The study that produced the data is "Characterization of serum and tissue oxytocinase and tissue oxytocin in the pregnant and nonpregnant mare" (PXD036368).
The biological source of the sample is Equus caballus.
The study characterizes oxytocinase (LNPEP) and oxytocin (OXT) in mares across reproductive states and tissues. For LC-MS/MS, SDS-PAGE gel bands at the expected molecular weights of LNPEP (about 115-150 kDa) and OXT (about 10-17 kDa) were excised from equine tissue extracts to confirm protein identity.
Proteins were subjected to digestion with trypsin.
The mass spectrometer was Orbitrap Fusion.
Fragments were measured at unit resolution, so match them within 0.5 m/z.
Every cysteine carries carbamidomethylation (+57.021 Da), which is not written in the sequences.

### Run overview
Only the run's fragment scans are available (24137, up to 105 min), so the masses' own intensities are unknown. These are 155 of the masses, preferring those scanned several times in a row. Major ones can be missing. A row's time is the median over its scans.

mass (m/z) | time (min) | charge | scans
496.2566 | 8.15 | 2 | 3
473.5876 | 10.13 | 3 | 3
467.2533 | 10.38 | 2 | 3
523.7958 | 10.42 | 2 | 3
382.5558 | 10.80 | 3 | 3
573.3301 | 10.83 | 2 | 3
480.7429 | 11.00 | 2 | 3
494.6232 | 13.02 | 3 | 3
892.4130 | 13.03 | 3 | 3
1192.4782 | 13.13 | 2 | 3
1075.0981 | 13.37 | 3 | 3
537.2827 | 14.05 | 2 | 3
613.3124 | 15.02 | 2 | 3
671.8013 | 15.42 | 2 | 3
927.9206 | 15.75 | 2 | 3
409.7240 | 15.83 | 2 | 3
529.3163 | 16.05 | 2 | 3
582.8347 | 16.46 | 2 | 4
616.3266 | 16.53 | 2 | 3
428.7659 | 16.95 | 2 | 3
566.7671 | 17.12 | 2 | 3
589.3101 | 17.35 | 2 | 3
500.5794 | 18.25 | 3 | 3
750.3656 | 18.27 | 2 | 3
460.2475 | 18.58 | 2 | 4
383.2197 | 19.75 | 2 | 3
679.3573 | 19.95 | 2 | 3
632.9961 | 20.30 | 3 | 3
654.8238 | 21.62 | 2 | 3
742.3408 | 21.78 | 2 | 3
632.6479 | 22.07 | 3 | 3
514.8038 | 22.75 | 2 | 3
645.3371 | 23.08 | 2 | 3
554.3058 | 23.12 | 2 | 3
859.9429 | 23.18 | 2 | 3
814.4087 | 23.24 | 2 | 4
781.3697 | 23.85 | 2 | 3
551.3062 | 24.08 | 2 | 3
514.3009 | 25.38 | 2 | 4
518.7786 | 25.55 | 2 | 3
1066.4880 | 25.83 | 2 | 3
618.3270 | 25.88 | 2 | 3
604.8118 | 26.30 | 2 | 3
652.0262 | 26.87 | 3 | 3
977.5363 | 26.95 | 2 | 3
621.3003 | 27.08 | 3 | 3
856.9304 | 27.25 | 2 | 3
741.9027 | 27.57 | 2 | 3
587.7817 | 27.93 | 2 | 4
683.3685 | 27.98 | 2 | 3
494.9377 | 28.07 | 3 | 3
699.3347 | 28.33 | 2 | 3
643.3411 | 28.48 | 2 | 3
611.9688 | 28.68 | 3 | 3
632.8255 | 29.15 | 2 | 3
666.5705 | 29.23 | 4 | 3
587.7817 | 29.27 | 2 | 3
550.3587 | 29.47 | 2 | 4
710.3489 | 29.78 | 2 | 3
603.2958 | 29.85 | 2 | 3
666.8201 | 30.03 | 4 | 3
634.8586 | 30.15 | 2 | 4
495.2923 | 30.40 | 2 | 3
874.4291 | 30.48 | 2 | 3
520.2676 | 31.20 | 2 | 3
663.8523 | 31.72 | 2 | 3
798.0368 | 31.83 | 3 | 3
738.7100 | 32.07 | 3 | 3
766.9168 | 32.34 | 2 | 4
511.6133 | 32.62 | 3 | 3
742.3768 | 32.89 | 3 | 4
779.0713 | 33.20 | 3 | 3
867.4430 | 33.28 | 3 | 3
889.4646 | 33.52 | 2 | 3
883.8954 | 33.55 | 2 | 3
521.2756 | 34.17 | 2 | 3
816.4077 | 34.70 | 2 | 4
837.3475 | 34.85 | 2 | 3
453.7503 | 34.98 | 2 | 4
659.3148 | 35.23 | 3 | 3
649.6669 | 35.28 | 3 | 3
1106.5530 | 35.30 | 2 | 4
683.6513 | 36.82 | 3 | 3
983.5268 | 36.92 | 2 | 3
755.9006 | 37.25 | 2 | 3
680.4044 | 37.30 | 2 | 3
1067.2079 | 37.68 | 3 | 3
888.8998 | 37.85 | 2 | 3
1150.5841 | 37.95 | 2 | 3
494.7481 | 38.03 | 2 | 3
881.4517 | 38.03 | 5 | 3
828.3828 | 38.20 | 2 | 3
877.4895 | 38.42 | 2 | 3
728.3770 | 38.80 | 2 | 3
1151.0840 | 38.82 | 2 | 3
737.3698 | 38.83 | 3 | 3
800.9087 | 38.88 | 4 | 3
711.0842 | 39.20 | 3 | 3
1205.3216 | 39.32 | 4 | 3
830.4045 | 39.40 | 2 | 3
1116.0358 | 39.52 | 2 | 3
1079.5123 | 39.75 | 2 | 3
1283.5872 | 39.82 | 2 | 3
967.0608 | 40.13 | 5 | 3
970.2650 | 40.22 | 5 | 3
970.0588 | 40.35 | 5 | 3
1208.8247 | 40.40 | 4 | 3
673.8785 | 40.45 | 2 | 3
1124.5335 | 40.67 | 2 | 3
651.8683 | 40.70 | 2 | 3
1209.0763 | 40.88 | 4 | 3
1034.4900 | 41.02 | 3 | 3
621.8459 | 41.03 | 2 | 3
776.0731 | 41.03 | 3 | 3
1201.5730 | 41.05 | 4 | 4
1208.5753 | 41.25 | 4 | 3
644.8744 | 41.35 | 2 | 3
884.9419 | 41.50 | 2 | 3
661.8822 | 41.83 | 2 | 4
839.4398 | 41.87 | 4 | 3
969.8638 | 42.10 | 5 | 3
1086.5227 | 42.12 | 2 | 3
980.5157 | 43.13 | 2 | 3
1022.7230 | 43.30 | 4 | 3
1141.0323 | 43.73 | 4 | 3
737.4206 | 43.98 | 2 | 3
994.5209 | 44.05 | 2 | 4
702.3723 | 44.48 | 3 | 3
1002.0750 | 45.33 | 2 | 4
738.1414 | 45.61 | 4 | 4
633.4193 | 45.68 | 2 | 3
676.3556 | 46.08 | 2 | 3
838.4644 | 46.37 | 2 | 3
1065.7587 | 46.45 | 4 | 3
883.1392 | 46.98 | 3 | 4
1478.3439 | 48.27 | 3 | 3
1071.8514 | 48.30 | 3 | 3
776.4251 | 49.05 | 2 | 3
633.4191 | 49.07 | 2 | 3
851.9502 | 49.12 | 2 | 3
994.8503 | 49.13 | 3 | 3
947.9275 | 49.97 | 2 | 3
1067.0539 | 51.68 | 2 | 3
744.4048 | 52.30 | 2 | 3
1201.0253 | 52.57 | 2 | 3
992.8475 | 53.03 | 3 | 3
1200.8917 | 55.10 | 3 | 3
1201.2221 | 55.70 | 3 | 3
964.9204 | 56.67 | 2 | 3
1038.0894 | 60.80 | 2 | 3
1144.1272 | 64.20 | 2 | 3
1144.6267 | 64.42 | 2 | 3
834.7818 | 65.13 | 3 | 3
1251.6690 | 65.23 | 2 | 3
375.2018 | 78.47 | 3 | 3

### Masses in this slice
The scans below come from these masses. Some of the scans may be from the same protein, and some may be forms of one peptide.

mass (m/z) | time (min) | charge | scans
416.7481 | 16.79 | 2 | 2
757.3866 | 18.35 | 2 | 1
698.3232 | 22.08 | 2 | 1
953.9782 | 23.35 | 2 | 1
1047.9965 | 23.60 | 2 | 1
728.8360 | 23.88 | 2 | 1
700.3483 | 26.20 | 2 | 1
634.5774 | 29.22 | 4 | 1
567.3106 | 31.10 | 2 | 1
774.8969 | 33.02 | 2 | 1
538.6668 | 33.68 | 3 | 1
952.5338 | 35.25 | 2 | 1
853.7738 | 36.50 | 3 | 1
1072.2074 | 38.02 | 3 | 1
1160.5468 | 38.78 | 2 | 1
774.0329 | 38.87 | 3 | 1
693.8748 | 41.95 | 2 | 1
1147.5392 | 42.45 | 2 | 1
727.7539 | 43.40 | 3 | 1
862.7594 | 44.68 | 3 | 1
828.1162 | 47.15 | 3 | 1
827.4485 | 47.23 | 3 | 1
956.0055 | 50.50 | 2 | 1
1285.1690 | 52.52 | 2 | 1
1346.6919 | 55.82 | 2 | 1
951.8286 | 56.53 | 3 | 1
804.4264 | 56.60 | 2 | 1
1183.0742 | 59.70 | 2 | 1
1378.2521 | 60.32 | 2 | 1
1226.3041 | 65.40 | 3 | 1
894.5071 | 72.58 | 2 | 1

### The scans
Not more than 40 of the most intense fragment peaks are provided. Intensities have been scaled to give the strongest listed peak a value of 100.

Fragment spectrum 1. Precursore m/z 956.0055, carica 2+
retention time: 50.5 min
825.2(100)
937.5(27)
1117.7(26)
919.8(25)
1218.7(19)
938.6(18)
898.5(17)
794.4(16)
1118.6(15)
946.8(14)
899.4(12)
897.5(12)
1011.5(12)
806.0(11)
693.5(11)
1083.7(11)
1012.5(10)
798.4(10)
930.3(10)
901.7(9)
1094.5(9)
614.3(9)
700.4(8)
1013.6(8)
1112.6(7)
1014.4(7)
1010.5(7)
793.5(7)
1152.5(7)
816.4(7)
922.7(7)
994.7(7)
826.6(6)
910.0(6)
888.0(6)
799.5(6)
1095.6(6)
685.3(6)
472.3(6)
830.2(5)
Peak identities:
793.5: y7
1117.7: y10
1218.7: y11
825.2: y14++
693.5: b5
794.4: b6
1118.6: b9
897.5: y15-H2O++
ID: VYPFWTPNIPLSSYVK, highly likely

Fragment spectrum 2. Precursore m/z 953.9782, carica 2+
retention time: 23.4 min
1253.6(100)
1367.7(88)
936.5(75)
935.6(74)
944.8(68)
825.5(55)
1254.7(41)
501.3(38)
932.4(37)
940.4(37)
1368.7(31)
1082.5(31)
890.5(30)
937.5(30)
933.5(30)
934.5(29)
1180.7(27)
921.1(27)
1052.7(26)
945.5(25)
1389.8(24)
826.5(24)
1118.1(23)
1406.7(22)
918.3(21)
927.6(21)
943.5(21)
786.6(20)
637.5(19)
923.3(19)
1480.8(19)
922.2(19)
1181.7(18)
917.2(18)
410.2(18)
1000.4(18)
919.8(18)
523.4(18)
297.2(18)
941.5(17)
Peak identities:
501.3: y4
825.5: y7
940.4: y8
1253.6: y11
1367.7: y12
1480.8: y13
1082.5: b10
1406.7: b13
297.2: b3-NH3
410.2: b4-NH3
523.4: b5-NH3
637.5: b6-NH3
1389.8: b13-NH3
944.8: parent-H2O++
826.5: y7 13C
941.5: y8 13C
1254.7: y11 13C
1368.7: y12 13C
ID: QGQIINPSEDPNLPQEK, highly likely

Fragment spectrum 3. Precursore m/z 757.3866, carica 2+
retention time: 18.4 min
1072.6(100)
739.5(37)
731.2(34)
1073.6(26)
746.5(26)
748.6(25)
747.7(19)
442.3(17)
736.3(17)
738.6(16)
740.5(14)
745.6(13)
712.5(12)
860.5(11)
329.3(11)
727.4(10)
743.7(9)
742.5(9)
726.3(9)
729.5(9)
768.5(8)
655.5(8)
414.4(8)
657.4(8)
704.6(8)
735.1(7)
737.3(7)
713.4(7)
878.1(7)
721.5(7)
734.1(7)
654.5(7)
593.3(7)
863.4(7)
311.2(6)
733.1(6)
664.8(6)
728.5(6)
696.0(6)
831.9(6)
Peak identities:
746.5: y6
860.5: y7
1072.6: y9
593.3: y10++
657.4: y11++
329.3: b3
442.3: b4
654.5: b6
768.5: b7
729.5: y6-NH3
311.2: b3-H2O
414.4: a4
748.6: parent-H2O++
1073.6: y9 13C
ID: ISQIPDNPPNYQK, highly likely

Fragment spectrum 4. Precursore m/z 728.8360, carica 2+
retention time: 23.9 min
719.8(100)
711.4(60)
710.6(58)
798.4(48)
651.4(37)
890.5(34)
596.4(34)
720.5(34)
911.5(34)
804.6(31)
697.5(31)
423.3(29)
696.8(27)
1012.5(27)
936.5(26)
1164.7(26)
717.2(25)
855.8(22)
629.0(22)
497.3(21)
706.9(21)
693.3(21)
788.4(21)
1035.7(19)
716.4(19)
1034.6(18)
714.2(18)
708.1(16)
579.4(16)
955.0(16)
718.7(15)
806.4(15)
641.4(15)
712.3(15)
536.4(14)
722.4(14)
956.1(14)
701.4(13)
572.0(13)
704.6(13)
Peak identities:
423.3: y3
536.4: y4
651.4: y5
798.4: y6
911.5: y7
1012.5: y8
629.0: y10++
806.4: b7
1034.6: b9
641.4: b6-H2O
788.4: b7-H2O
719.8: parent-H2O++
ID: LSDETLM[+15.9949]DIM[+15.9949]TR, almost certain

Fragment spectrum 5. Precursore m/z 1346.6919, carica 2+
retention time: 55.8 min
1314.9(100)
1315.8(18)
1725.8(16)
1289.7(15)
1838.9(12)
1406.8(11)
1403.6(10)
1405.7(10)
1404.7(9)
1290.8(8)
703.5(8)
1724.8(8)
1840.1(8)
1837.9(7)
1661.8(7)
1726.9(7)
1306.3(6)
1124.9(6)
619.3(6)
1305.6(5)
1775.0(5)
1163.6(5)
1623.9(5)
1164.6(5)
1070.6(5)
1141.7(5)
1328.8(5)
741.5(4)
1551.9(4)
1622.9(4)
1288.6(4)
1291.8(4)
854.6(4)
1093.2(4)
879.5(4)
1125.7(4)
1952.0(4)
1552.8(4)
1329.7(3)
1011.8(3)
Peak identities:
619.3: y5
879.5: y7
1289.7: y11
1404.7: y12
1551.9: y13
1622.9: y14
1070.6: b10
1141.7: b11
1288.6: b12
1403.6: b13
1290.8: y11 13C
1405.7: y12 13C
1552.8: y13 13C
1623.9: y14 13C
ID: AADKAELEEIAFDPTLVFIPAEFR, highly likely

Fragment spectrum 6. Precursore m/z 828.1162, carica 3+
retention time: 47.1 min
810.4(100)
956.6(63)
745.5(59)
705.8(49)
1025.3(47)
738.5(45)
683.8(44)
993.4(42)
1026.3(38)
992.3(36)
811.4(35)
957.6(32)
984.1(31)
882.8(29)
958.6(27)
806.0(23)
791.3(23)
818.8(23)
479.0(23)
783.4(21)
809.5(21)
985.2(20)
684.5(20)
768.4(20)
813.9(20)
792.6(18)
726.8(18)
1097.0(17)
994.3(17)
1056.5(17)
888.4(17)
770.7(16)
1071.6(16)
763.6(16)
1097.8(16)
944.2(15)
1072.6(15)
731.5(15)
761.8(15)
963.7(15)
Peak identities:
956.6: y8
479.0: y8++
705.8: y13++
882.8: y16++
1071.6: b11
957.6: y8 13C
ID: VGVDGAAFLQIPAEGVPAYISLHR selected as M+2, about even

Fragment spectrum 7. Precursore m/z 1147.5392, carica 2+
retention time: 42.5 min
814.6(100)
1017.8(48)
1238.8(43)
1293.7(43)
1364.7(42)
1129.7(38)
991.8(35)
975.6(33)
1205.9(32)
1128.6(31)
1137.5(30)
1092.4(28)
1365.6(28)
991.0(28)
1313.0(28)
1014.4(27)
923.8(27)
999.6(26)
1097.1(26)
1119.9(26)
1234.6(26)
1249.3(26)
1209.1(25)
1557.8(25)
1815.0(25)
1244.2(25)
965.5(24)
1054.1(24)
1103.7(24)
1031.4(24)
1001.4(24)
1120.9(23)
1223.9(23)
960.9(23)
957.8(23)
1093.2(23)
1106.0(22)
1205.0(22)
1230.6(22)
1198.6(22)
Peak identities:
1137.5: y9
1293.7: y11
1364.7: y12
1001.4: b10
814.6: b8-NH3
1365.6: y12 13C
ID: FPGNQVTSVAGVYFTDTYGDR, about even

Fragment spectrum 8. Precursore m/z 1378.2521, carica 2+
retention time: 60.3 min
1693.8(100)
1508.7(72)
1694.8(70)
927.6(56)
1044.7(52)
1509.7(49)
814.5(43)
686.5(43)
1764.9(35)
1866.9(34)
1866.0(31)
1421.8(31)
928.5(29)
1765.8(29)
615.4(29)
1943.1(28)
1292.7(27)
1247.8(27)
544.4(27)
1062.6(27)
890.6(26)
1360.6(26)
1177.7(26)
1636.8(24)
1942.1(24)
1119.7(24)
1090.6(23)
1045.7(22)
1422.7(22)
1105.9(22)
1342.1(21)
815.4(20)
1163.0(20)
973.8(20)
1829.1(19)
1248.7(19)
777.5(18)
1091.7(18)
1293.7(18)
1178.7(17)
Peak identities:
544.4: y5
615.4: y6
686.5: y7
814.5: y8
927.6: y9
1090.6: y10
1177.7: y11
1292.7: y12
1421.8: y13
1508.7: y14
1636.8: y15
1693.8: y16
1764.9: y17
1866.0: y18
777.5: b7
890.6: b8
1062.6: b10
1119.7: b11
1247.8: b12
1829.1: b17
1942.1: b18
973.8: b9-H2O
1044.7: b10-H2O
815.4: y8 13C
928.5: y9 13C
1091.7: y10 13C
1178.7: y11 13C
1248.7: b12 13C
1293.7: y12 13C
1422.7: y13 13C
1509.7: y14 13C
1694.8: y16 13C
1765.8: y17 13C
1866.9: y18 13C
1943.1: b18 13C
ID: VPQLLLLLTAGQSEDSYLQAANALAR, almost certain

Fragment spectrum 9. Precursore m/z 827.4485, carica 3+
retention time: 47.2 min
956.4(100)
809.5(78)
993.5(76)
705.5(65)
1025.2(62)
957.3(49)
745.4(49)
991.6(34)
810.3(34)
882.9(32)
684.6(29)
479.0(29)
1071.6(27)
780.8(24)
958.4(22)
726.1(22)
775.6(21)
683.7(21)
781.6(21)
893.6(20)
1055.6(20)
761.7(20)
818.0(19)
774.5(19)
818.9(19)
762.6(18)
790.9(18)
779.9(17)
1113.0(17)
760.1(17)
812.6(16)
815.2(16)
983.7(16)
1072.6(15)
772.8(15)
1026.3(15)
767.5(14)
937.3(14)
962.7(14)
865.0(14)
Peak identities:
956.4: y8
479.0: y8++
705.5: y13++
882.9: y16++
991.6: y18++
1113.0: y21++
775.6: y22+++
1071.6: b11
1055.6: y9 or y20++
957.3: y8 13C
1072.6: b11 13C
ID: VGVDGAAFLQIPAEGVPAYISLHR, highly likely

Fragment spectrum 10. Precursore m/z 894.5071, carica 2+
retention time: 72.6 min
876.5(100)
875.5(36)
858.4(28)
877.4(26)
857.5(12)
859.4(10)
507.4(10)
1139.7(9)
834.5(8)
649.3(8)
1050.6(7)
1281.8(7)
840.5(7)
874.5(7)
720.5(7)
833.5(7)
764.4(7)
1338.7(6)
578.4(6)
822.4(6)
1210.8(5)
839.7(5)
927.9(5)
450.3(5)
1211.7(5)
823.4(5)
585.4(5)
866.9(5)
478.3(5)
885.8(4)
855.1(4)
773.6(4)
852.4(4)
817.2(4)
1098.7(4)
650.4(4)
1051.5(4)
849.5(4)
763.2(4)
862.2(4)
Peak identities:
450.3: y4
507.4: y5
578.4: y6
649.3: y7
720.5: y8
833.5: y9
585.4: b6
1139.7: b12
1210.8: b13
1281.8: b14
1338.7: b15
1050.6: b11-H2O
650.4: y7 13C
1051.5: b11-H2O 13C
1211.7: b13 13C
ID: [+42.0106]-ATTVVAVGLTIAAAGFAGR, highly likely

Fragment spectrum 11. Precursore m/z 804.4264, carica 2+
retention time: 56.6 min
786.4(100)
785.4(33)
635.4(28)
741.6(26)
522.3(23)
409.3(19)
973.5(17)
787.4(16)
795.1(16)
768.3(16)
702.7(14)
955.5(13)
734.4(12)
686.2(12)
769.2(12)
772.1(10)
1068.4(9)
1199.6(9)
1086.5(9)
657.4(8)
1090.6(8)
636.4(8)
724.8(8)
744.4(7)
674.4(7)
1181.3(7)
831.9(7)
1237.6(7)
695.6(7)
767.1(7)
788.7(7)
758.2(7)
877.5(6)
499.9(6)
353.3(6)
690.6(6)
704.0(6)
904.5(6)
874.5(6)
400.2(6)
Peak identities:
409.3: y3
522.3: y4
635.4: y5
734.4: y6
904.5: y8
1090.6: y10
1237.6: y11
874.5: b8
973.5: b9
1086.5: b10
1199.6: b11
353.3: b3-H2O
686.2: b6-H2O
785.4: b7-H2O
786.4: b7-NH3
955.5: b9-H2O
636.4: y5 13C
787.4: b7-NH3 13C
ID: EQLFDAVAVLLSM[+15.9949]R, almost certain

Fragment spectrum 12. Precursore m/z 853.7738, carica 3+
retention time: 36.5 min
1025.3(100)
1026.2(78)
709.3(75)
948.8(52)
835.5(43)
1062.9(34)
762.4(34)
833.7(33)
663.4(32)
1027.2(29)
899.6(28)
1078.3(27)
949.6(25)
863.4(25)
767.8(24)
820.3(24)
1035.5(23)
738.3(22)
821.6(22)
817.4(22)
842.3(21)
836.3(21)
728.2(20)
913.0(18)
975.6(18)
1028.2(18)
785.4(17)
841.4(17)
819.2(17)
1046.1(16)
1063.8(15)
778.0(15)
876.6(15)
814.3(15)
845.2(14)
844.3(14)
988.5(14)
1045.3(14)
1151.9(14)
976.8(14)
Peak identities:
663.4: y7
762.4: y8
988.5: y10
841.4: y17++
948.8: b19++
833.7: b17-H2O++
ID: AADPTFAM[+15.9949]GHAISNGLLLVGTGSSVR selected as M+1, about even; or AADP[+15.9949]TFAMGHAISNGLLLVGTGSSVR selected as M+1, less likely

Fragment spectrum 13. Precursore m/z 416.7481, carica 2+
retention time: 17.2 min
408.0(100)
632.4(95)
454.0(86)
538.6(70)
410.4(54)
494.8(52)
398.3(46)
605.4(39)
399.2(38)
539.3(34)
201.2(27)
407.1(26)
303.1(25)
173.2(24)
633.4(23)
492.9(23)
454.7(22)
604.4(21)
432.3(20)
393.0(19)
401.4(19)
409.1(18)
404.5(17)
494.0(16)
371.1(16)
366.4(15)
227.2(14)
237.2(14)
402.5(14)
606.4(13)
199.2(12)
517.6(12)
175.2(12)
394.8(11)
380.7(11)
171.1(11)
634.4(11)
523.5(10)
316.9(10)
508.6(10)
Peak identities:
175.2: y1
432.3: y4
632.4: y6
316.9: y6++
201.2: b2
401.4: b4
173.2: a2
408.0: parent-H2O++
633.4: y6 13C
ID: SISISVAR, about even

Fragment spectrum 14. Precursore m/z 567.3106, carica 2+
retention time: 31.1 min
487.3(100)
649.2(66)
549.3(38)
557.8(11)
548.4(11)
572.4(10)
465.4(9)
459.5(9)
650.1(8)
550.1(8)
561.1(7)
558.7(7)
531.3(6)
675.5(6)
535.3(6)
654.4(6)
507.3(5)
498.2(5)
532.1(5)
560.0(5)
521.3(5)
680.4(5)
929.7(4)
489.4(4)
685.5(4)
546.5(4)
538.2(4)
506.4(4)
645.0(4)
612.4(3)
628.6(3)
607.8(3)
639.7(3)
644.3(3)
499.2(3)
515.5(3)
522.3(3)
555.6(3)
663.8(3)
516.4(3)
Peak identities:
459.5: y4
572.4: y5
685.5: y6
929.7: y8
465.4: y8++
675.5: b6
ID: M[+15.9949]GPFLLNAVR, highly likely

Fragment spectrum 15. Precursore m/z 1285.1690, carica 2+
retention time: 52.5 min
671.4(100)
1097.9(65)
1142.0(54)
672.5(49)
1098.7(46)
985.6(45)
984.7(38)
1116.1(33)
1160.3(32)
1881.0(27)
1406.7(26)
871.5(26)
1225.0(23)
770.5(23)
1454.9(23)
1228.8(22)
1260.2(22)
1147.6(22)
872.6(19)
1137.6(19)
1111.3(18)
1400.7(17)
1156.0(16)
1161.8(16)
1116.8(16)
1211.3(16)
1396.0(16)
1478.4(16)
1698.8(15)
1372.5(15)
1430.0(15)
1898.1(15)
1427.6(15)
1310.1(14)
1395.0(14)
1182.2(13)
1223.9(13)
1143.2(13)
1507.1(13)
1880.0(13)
Peak identities:
671.4: y6
770.5: y7
871.5: y8
984.7: y9
1097.9: y20++
1898.1: b18
1211.3: y23-H2O++
1880.0: b18-H2O
1881.0: b18-NH3
672.5: y6 13C
ID: ESSAPWGELATDNIILTVPTANLR selected as M+1, about even

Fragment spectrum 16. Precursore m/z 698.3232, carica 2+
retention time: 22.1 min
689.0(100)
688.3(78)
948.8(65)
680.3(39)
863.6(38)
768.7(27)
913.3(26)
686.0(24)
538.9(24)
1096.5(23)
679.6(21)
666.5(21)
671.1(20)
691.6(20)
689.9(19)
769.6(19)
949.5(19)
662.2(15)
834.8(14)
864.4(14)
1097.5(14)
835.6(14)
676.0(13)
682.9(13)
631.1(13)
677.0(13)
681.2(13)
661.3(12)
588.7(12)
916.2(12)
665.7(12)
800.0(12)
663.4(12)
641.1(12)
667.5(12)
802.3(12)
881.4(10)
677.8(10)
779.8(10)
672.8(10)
Peak identities:
1096.5: y9
689.0: parent-H2O++
1097.5: y9 13C
ID: LWDEM[+15.9949]M[+15.9949]QAIAR, about even

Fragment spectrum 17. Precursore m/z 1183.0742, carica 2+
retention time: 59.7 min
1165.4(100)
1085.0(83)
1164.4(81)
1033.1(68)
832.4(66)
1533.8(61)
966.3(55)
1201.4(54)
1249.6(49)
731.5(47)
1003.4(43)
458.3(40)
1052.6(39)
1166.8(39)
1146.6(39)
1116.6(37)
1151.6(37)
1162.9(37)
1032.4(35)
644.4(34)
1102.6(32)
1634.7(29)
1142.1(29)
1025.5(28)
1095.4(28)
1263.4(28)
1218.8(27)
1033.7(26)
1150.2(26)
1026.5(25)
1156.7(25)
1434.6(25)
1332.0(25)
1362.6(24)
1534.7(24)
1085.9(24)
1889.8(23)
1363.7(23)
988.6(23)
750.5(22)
Peak identities:
458.3: y4
644.4: y5
731.5: y6
832.4: y7
988.6: y9
1102.6: y10
1249.6: y11
1362.6: y12
1025.5: y19++
1003.4: b10
1116.6: b11
1434.6: b14
1533.8: b15
1634.7: b16
1889.8: b18-H2O
1363.7: y12 13C
1534.7: b15 13C
ID: [+42.0106]-ATTPATAFEALM[+15.9949]NGVTSWDVPK, highly likely

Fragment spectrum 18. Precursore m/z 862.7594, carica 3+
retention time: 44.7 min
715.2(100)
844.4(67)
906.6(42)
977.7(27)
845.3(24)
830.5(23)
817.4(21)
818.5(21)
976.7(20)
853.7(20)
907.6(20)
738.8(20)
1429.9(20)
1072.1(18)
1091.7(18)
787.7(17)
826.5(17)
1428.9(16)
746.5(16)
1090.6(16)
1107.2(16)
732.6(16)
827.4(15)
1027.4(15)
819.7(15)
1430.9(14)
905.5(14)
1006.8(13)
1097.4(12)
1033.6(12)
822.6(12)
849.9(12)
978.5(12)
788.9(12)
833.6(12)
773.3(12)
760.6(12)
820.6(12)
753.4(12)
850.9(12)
Peak identities:
844.4: y7
906.6: y16++
715.2: y19+++
1090.6: b20++
ID: [-17.0265]-QGLYELSASNFELHVAQGDHFIK, about even

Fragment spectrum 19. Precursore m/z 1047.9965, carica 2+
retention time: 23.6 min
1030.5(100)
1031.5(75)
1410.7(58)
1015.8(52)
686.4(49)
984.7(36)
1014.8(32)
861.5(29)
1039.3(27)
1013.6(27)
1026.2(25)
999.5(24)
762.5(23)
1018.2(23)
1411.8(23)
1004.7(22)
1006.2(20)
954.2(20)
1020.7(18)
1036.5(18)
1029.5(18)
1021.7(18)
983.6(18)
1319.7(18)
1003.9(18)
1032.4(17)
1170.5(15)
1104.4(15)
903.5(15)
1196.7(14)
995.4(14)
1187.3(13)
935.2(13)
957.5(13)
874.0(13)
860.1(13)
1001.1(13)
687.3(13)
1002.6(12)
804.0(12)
Peak identities:
762.5: y7
861.5: y8
1319.7: y13
1030.5: b11-H2O or y10-NH3
1039.3: parent-H2O++
ID: TGDQATDSSNASVVLDVSSNK, about even

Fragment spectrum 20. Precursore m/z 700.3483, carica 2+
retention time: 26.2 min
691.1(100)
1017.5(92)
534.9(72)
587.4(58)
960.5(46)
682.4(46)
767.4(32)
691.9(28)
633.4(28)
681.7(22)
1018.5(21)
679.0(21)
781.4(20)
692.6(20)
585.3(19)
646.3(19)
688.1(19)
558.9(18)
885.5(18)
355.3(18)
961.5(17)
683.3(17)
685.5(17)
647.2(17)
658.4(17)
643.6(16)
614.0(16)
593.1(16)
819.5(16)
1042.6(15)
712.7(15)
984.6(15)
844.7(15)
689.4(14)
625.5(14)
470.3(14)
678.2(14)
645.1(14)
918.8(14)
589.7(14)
Peak identities:
633.4: y5
960.5: y8
1017.5: y9
558.9: y10++
587.4: y11++
767.4: b8
355.3: a4
691.1: parent-H2O++
1018.5: y9 13C
ID: ILGVGPDDPDM[+15.9949]VR, almost certain

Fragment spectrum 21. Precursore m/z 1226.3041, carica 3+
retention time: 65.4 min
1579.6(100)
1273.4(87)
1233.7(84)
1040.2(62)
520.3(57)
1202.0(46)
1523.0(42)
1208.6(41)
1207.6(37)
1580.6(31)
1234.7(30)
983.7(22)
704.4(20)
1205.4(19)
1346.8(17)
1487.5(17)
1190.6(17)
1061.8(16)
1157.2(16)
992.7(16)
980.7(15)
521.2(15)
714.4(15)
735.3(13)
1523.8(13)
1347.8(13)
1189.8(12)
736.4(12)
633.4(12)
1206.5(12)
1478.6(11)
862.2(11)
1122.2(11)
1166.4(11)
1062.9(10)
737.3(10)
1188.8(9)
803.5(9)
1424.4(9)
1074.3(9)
Peak identities:
520.3: y4
633.4: y5
704.4: y6
803.5: y7
1233.7: y11
1346.8: y12
1207.6: y21++
992.7: b20++
1166.4: b23++
1487.5: b29++
1523.0: b30++
1579.6: b31++
983.7: b20-H2O++
1040.2: b21-H2O++
1157.2: b23-H2O++
521.2: y4 13C
1234.7: y11 13C
1347.8: y12 13C
ID: EGAVPIGIGIGNADITEM[+15.9949]QTISFIPDFAVAIPTFR, highly likely

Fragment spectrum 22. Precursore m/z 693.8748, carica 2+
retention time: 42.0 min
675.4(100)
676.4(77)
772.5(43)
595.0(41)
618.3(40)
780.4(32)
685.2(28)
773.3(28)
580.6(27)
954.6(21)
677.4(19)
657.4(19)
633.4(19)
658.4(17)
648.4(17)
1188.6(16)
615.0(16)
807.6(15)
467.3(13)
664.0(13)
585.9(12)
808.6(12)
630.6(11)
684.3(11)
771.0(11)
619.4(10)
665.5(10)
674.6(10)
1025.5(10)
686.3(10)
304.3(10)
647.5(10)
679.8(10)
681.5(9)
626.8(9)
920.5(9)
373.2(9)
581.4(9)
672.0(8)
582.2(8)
Peak identities:
304.3: y2
467.3: y3
954.6: y7
1025.5: y8
1188.6: y9
595.0: y9++
920.5: b8
675.4: b6-H2O
665.5: a6
580.6: y4 or b5
807.6: y6 or b7
685.2: parent-H2O++
ID: VVYAFLNLYER, almost certain

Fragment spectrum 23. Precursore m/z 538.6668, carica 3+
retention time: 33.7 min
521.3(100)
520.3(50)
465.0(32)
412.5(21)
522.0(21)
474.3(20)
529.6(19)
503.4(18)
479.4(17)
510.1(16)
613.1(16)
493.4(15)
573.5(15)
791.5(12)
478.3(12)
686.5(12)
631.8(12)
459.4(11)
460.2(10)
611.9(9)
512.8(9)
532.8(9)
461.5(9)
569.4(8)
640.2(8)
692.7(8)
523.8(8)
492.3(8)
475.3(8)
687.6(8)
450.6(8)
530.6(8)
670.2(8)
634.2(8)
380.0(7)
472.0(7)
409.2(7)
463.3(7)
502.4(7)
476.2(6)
Peak identities:
573.5: y5
686.5: y6
412.5: y7++
791.5: b7
465.0: b8++
521.3: b9++
502.4: y9-H2O++
478.3: b4-H2O
479.4: b4-NH3
532.8: parent-H2O+++
ID: RELPPVVHLLTLAR, highly likely

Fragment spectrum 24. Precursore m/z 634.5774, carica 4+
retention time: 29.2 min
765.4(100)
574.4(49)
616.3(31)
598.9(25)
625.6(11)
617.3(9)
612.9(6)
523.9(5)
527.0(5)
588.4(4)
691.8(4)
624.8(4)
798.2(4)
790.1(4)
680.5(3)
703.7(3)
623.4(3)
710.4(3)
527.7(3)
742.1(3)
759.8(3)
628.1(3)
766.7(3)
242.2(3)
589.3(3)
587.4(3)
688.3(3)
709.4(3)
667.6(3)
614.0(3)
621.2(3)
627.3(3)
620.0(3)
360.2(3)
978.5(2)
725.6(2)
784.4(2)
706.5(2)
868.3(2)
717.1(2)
Peak identities: nothing assigned
ID: no peptide assigned

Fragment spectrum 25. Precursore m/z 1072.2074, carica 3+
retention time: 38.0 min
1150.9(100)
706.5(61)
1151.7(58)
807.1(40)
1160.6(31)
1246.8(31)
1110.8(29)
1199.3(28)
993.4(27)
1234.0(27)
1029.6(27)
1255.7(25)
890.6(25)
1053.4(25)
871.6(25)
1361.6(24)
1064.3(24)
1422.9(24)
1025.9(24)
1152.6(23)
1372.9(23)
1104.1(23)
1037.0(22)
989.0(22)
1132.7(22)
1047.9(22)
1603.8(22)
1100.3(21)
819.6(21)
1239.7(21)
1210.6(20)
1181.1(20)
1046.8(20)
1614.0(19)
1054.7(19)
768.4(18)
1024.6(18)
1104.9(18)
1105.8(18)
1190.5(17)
Peak identities: nothing assigned
ID: not identified

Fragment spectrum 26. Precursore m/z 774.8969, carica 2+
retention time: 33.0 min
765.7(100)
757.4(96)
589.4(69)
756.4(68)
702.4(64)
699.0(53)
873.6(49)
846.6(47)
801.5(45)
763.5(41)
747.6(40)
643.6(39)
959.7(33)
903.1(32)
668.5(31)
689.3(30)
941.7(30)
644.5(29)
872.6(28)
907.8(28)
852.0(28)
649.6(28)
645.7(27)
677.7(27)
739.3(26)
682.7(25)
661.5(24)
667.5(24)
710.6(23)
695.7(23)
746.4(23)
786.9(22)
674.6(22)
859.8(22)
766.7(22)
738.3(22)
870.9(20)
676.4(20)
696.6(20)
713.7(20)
Peak identities:
589.4: y5
702.4: y6
801.5: y7
872.6: y8
676.4: b6
846.6: b8
959.7: b9
765.7: parent-H2O++
ID: ALSEFQAVLNQGDR selected as M+1, more likely than not

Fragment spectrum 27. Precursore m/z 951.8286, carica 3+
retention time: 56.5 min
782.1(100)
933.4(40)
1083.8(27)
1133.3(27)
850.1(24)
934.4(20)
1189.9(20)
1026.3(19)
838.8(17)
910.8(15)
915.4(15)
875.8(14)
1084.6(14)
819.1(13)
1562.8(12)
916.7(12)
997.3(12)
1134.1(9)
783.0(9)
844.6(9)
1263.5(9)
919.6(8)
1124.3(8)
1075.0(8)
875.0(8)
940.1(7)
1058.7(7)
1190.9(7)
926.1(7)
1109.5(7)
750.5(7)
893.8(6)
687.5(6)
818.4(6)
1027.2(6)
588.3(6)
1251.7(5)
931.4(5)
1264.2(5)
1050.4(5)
Peak identities:
818.4: y14++
875.0: y15++
910.8: y16++
997.3: y18++
1026.3: y19++
1083.8: y20++
1133.3: y21++
1189.9: y22++
1263.5: y23++
875.8: y24+++
588.3: b5
687.5: b6
1058.7: y9-NH3
1124.3: y21-H2O++
ID: DIVFLVDGSSALGQNNFNAIRDFIAR selected as M+1, highly likely

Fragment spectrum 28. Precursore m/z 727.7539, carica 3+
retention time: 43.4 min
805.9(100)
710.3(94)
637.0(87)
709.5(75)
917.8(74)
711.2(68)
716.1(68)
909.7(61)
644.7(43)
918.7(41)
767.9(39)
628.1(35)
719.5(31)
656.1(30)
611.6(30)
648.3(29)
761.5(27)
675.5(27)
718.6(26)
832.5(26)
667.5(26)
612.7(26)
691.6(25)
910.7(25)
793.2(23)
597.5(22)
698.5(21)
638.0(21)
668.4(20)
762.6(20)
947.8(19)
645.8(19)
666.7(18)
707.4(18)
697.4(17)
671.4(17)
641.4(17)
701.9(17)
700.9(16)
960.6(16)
Peak identities:
648.3: y5
761.5: y6
832.5: y7
960.6: y9
637.0: y12++
793.2: y16++
597.5: b5
909.7: b9
611.6: b12++
675.5: b14++
767.9: b16++
947.8: b19++ or y19-H2O++
910.7: b9 13C
ID: RLTLLGGPTPNTGAALNFVLR, highly likely

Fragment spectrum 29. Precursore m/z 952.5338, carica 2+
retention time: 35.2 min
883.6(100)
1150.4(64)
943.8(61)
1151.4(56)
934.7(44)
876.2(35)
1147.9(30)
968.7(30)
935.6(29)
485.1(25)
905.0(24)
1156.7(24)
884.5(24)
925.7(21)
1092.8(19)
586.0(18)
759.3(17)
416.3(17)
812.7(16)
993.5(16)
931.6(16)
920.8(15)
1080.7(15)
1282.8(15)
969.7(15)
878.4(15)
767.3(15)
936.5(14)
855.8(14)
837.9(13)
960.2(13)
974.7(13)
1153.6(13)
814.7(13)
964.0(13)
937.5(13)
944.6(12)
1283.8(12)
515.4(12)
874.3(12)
Peak identities:
515.4: y4
812.7: y7
968.7: y8
485.1: y8++
586.0: y10++
814.7: y14++
1092.8: b9
1282.8: y11-NH3
943.8: parent-H2O++
969.7: y8 13C
1283.8: y11-NH3 13C
ID: YLSQIESDRLALLQVR, highly likely

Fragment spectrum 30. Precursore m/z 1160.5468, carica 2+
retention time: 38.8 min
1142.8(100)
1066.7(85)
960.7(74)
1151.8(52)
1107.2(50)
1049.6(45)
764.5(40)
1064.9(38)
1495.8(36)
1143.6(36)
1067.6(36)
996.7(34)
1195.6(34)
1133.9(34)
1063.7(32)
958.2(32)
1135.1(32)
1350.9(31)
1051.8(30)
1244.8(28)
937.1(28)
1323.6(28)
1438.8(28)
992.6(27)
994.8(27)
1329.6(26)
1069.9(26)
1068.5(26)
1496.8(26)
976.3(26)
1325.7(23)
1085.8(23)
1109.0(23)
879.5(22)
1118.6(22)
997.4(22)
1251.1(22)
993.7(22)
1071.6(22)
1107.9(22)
Peak identities:
764.5: y7
879.5: y8
992.6: y9
1063.7: y10
1323.6: y12
1438.8: y13
1495.8: y14
960.7: y18++
1066.7: y20++
997.4: b10
1151.8: parent-H2O++
1496.8: y14 13C
ID: STPDGTEHGDFLALDLGGTNFR, highly likely

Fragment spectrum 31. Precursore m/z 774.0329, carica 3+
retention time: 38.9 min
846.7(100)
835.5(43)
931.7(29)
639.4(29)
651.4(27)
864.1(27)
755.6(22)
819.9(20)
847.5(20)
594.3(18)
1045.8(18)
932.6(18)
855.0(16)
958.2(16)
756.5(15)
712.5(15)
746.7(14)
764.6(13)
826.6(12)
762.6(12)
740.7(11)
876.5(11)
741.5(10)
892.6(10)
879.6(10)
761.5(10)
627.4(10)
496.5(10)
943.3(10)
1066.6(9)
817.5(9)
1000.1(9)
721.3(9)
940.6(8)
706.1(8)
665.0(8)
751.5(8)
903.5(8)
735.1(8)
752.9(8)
Same neutral mass as scan 30, at another charge and at about the same time. The peaks in common include that scan's y7, y8 and y20++.
Peak identities:
594.3: y5
651.4: y6
764.6: y7
879.6: y8
1066.6: y20++
665.0: b13++
721.3: b14++
835.5: b16++
864.1: b17++
892.6: b18++
943.3: b19++
1000.1: b20++
ID: STPDGTEHGDFLALDLGGTNFR, highly likely

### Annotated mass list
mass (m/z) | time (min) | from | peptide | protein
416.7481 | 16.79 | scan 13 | SISISVAR (uncertain) | KRT1 of Homo sapiens (or a close relative), a contaminant, if the peptide is right
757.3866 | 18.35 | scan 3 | ISQIPDNPPNYQK | LSS
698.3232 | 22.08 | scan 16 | LWDEM[+15.9949]M[+15.9949]QAIAR (uncertain) | Peptidase M60 domain-containing protein (A0A3Q2I6Z8), if the peptide is right
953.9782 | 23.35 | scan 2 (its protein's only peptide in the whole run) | QGQIINPSEDPNLPQEK | BCKDHA (rests on one peptide)
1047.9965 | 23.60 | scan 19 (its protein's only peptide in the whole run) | TGDQATDSSNASVVLDVSSNK (uncertain) | BCAS1, if the peptide is right (rests on one peptide)
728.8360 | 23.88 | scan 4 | LSDETLM[+15.9949]DIM[+15.9949]TR | HK1
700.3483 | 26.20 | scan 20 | ILGVGPDDPDM[+15.9949]VR | LSS
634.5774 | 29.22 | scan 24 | unlabelled | -
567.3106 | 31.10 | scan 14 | M[+15.9949]GPFLLNAVR | Peptidase M60 domain-containing protein (A0A3Q2I6Z8)
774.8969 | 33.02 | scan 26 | ALSEFQAVLNQGDR selected as M+1 (uncertain) | Peptidase M60 domain-containing protein (A0A3Q2I6Z8), if the peptide is right
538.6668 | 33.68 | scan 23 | RELPPVVHLLTLAR | MAN2B1
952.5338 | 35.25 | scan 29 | YLSQIESDRLALLQVR | HK1
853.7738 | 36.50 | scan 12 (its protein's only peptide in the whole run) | AADPTFAM[+15.9949]GHAISNGLLLVGTGSSVR selected as M+1 (only a guess) | TTC38, if the peptide is right (rests on one peptide)
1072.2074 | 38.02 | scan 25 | unlabelled | -
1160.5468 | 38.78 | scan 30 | STPDGTEHGDFLALDLGGTNFR | HK1
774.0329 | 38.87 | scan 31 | STPDGTEHGDFLALDLGGTNFR | HK1
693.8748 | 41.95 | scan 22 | VVYAFLNLYER | LSS
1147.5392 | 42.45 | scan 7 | FPGNQVTSVAGVYFTDTYGDR (uncertain) | Peptidase M60 domain-containing protein (A0A3Q2I6Z8), if the peptide is right
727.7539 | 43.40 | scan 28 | RLTLLGGPTPNTGAALNFVLR | COL6A3
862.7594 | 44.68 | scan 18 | [-17.0265]-QGLYELSASNFELHVAQGDHFIK (only a guess) | TXNDC5, if the peptide is right
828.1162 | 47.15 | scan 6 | VGVDGAAFLQIPAEGVPAYISLHR selected as M+2 (uncertain) | Peptidase M60 domain-containing protein (A0A3Q2I6Z8), if the peptide is right
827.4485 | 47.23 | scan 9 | VGVDGAAFLQIPAEGVPAYISLHR | Peptidase M60 domain-containing protein (A0A3Q2I6Z8)
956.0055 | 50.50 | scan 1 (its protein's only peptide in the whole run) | VYPFWTPNIPLSSYVK | TTC38 (rests on one peptide)
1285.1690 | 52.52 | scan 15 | ESSAPWGELATDNIILTVPTANLR selected as M+1 (uncertain) | Peptidase M60 domain-containing protein (A0A3Q2I6Z8), if the peptide is right
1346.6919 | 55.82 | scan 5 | AADKAELEEIAFDPTLVFIPAEFR | COL6A3
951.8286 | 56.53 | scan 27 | DIVFLVDGSSALGQNNFNAIRDFIAR selected as M+1 | COL6A3
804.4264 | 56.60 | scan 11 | EQLFDAVAVLLSM[+15.9949]R | LSS
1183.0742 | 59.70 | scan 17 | [+42.0106]-ATTPATAFEALM[+15.9949]NGVTSWDVPK | Peptidase M60 domain-containing protein (A0A3Q2I6Z8)
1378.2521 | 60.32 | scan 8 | VPQLLLLLTAGQSEDSYLQAANALAR | COL6A3
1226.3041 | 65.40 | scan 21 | EGAVPIGIGIGNADITEM[+15.9949]QTISFIPDFAVAIPTFR | COL6A3
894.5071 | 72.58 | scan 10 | [+42.0106]-ATTVVAVGLTIAAAGFAGR | DNAJC19

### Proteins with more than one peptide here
- Scans 3, 11, 20 and 22: 4 peptides of Terpene cyclase/mutase family member (LSS, A0A5F5PKW5). These scans cover residues 163-175, 295-305, 420-432 and 481-494 of its 705 residues.
- Scans 4, 29, 30 and 31: 3 peptides of hexokinase (HK1, F7BA85). These scans cover residues 31-42, 518-539 and 786-801 of its 915 residues.
- Scans 5, 8, 21, 27 and 28: 5 peptides of Collagen alpha-3(VI) chain (COL6A3, A0A5F5PTP6). These scans cover residues 551-576, 692-715, 849-874, 1203-1223 and 1264-1298 of its 3273 residues.
- Scans 9, 14 and 17: 3 peptides of Peptidase M60 domain-containing protein (A0A3Q2I6Z8). These scans cover residues 2-23, 282-291 and 440-463 of its 990 residues. Scans 6, 7, 15, 16 and 26 may belong here too.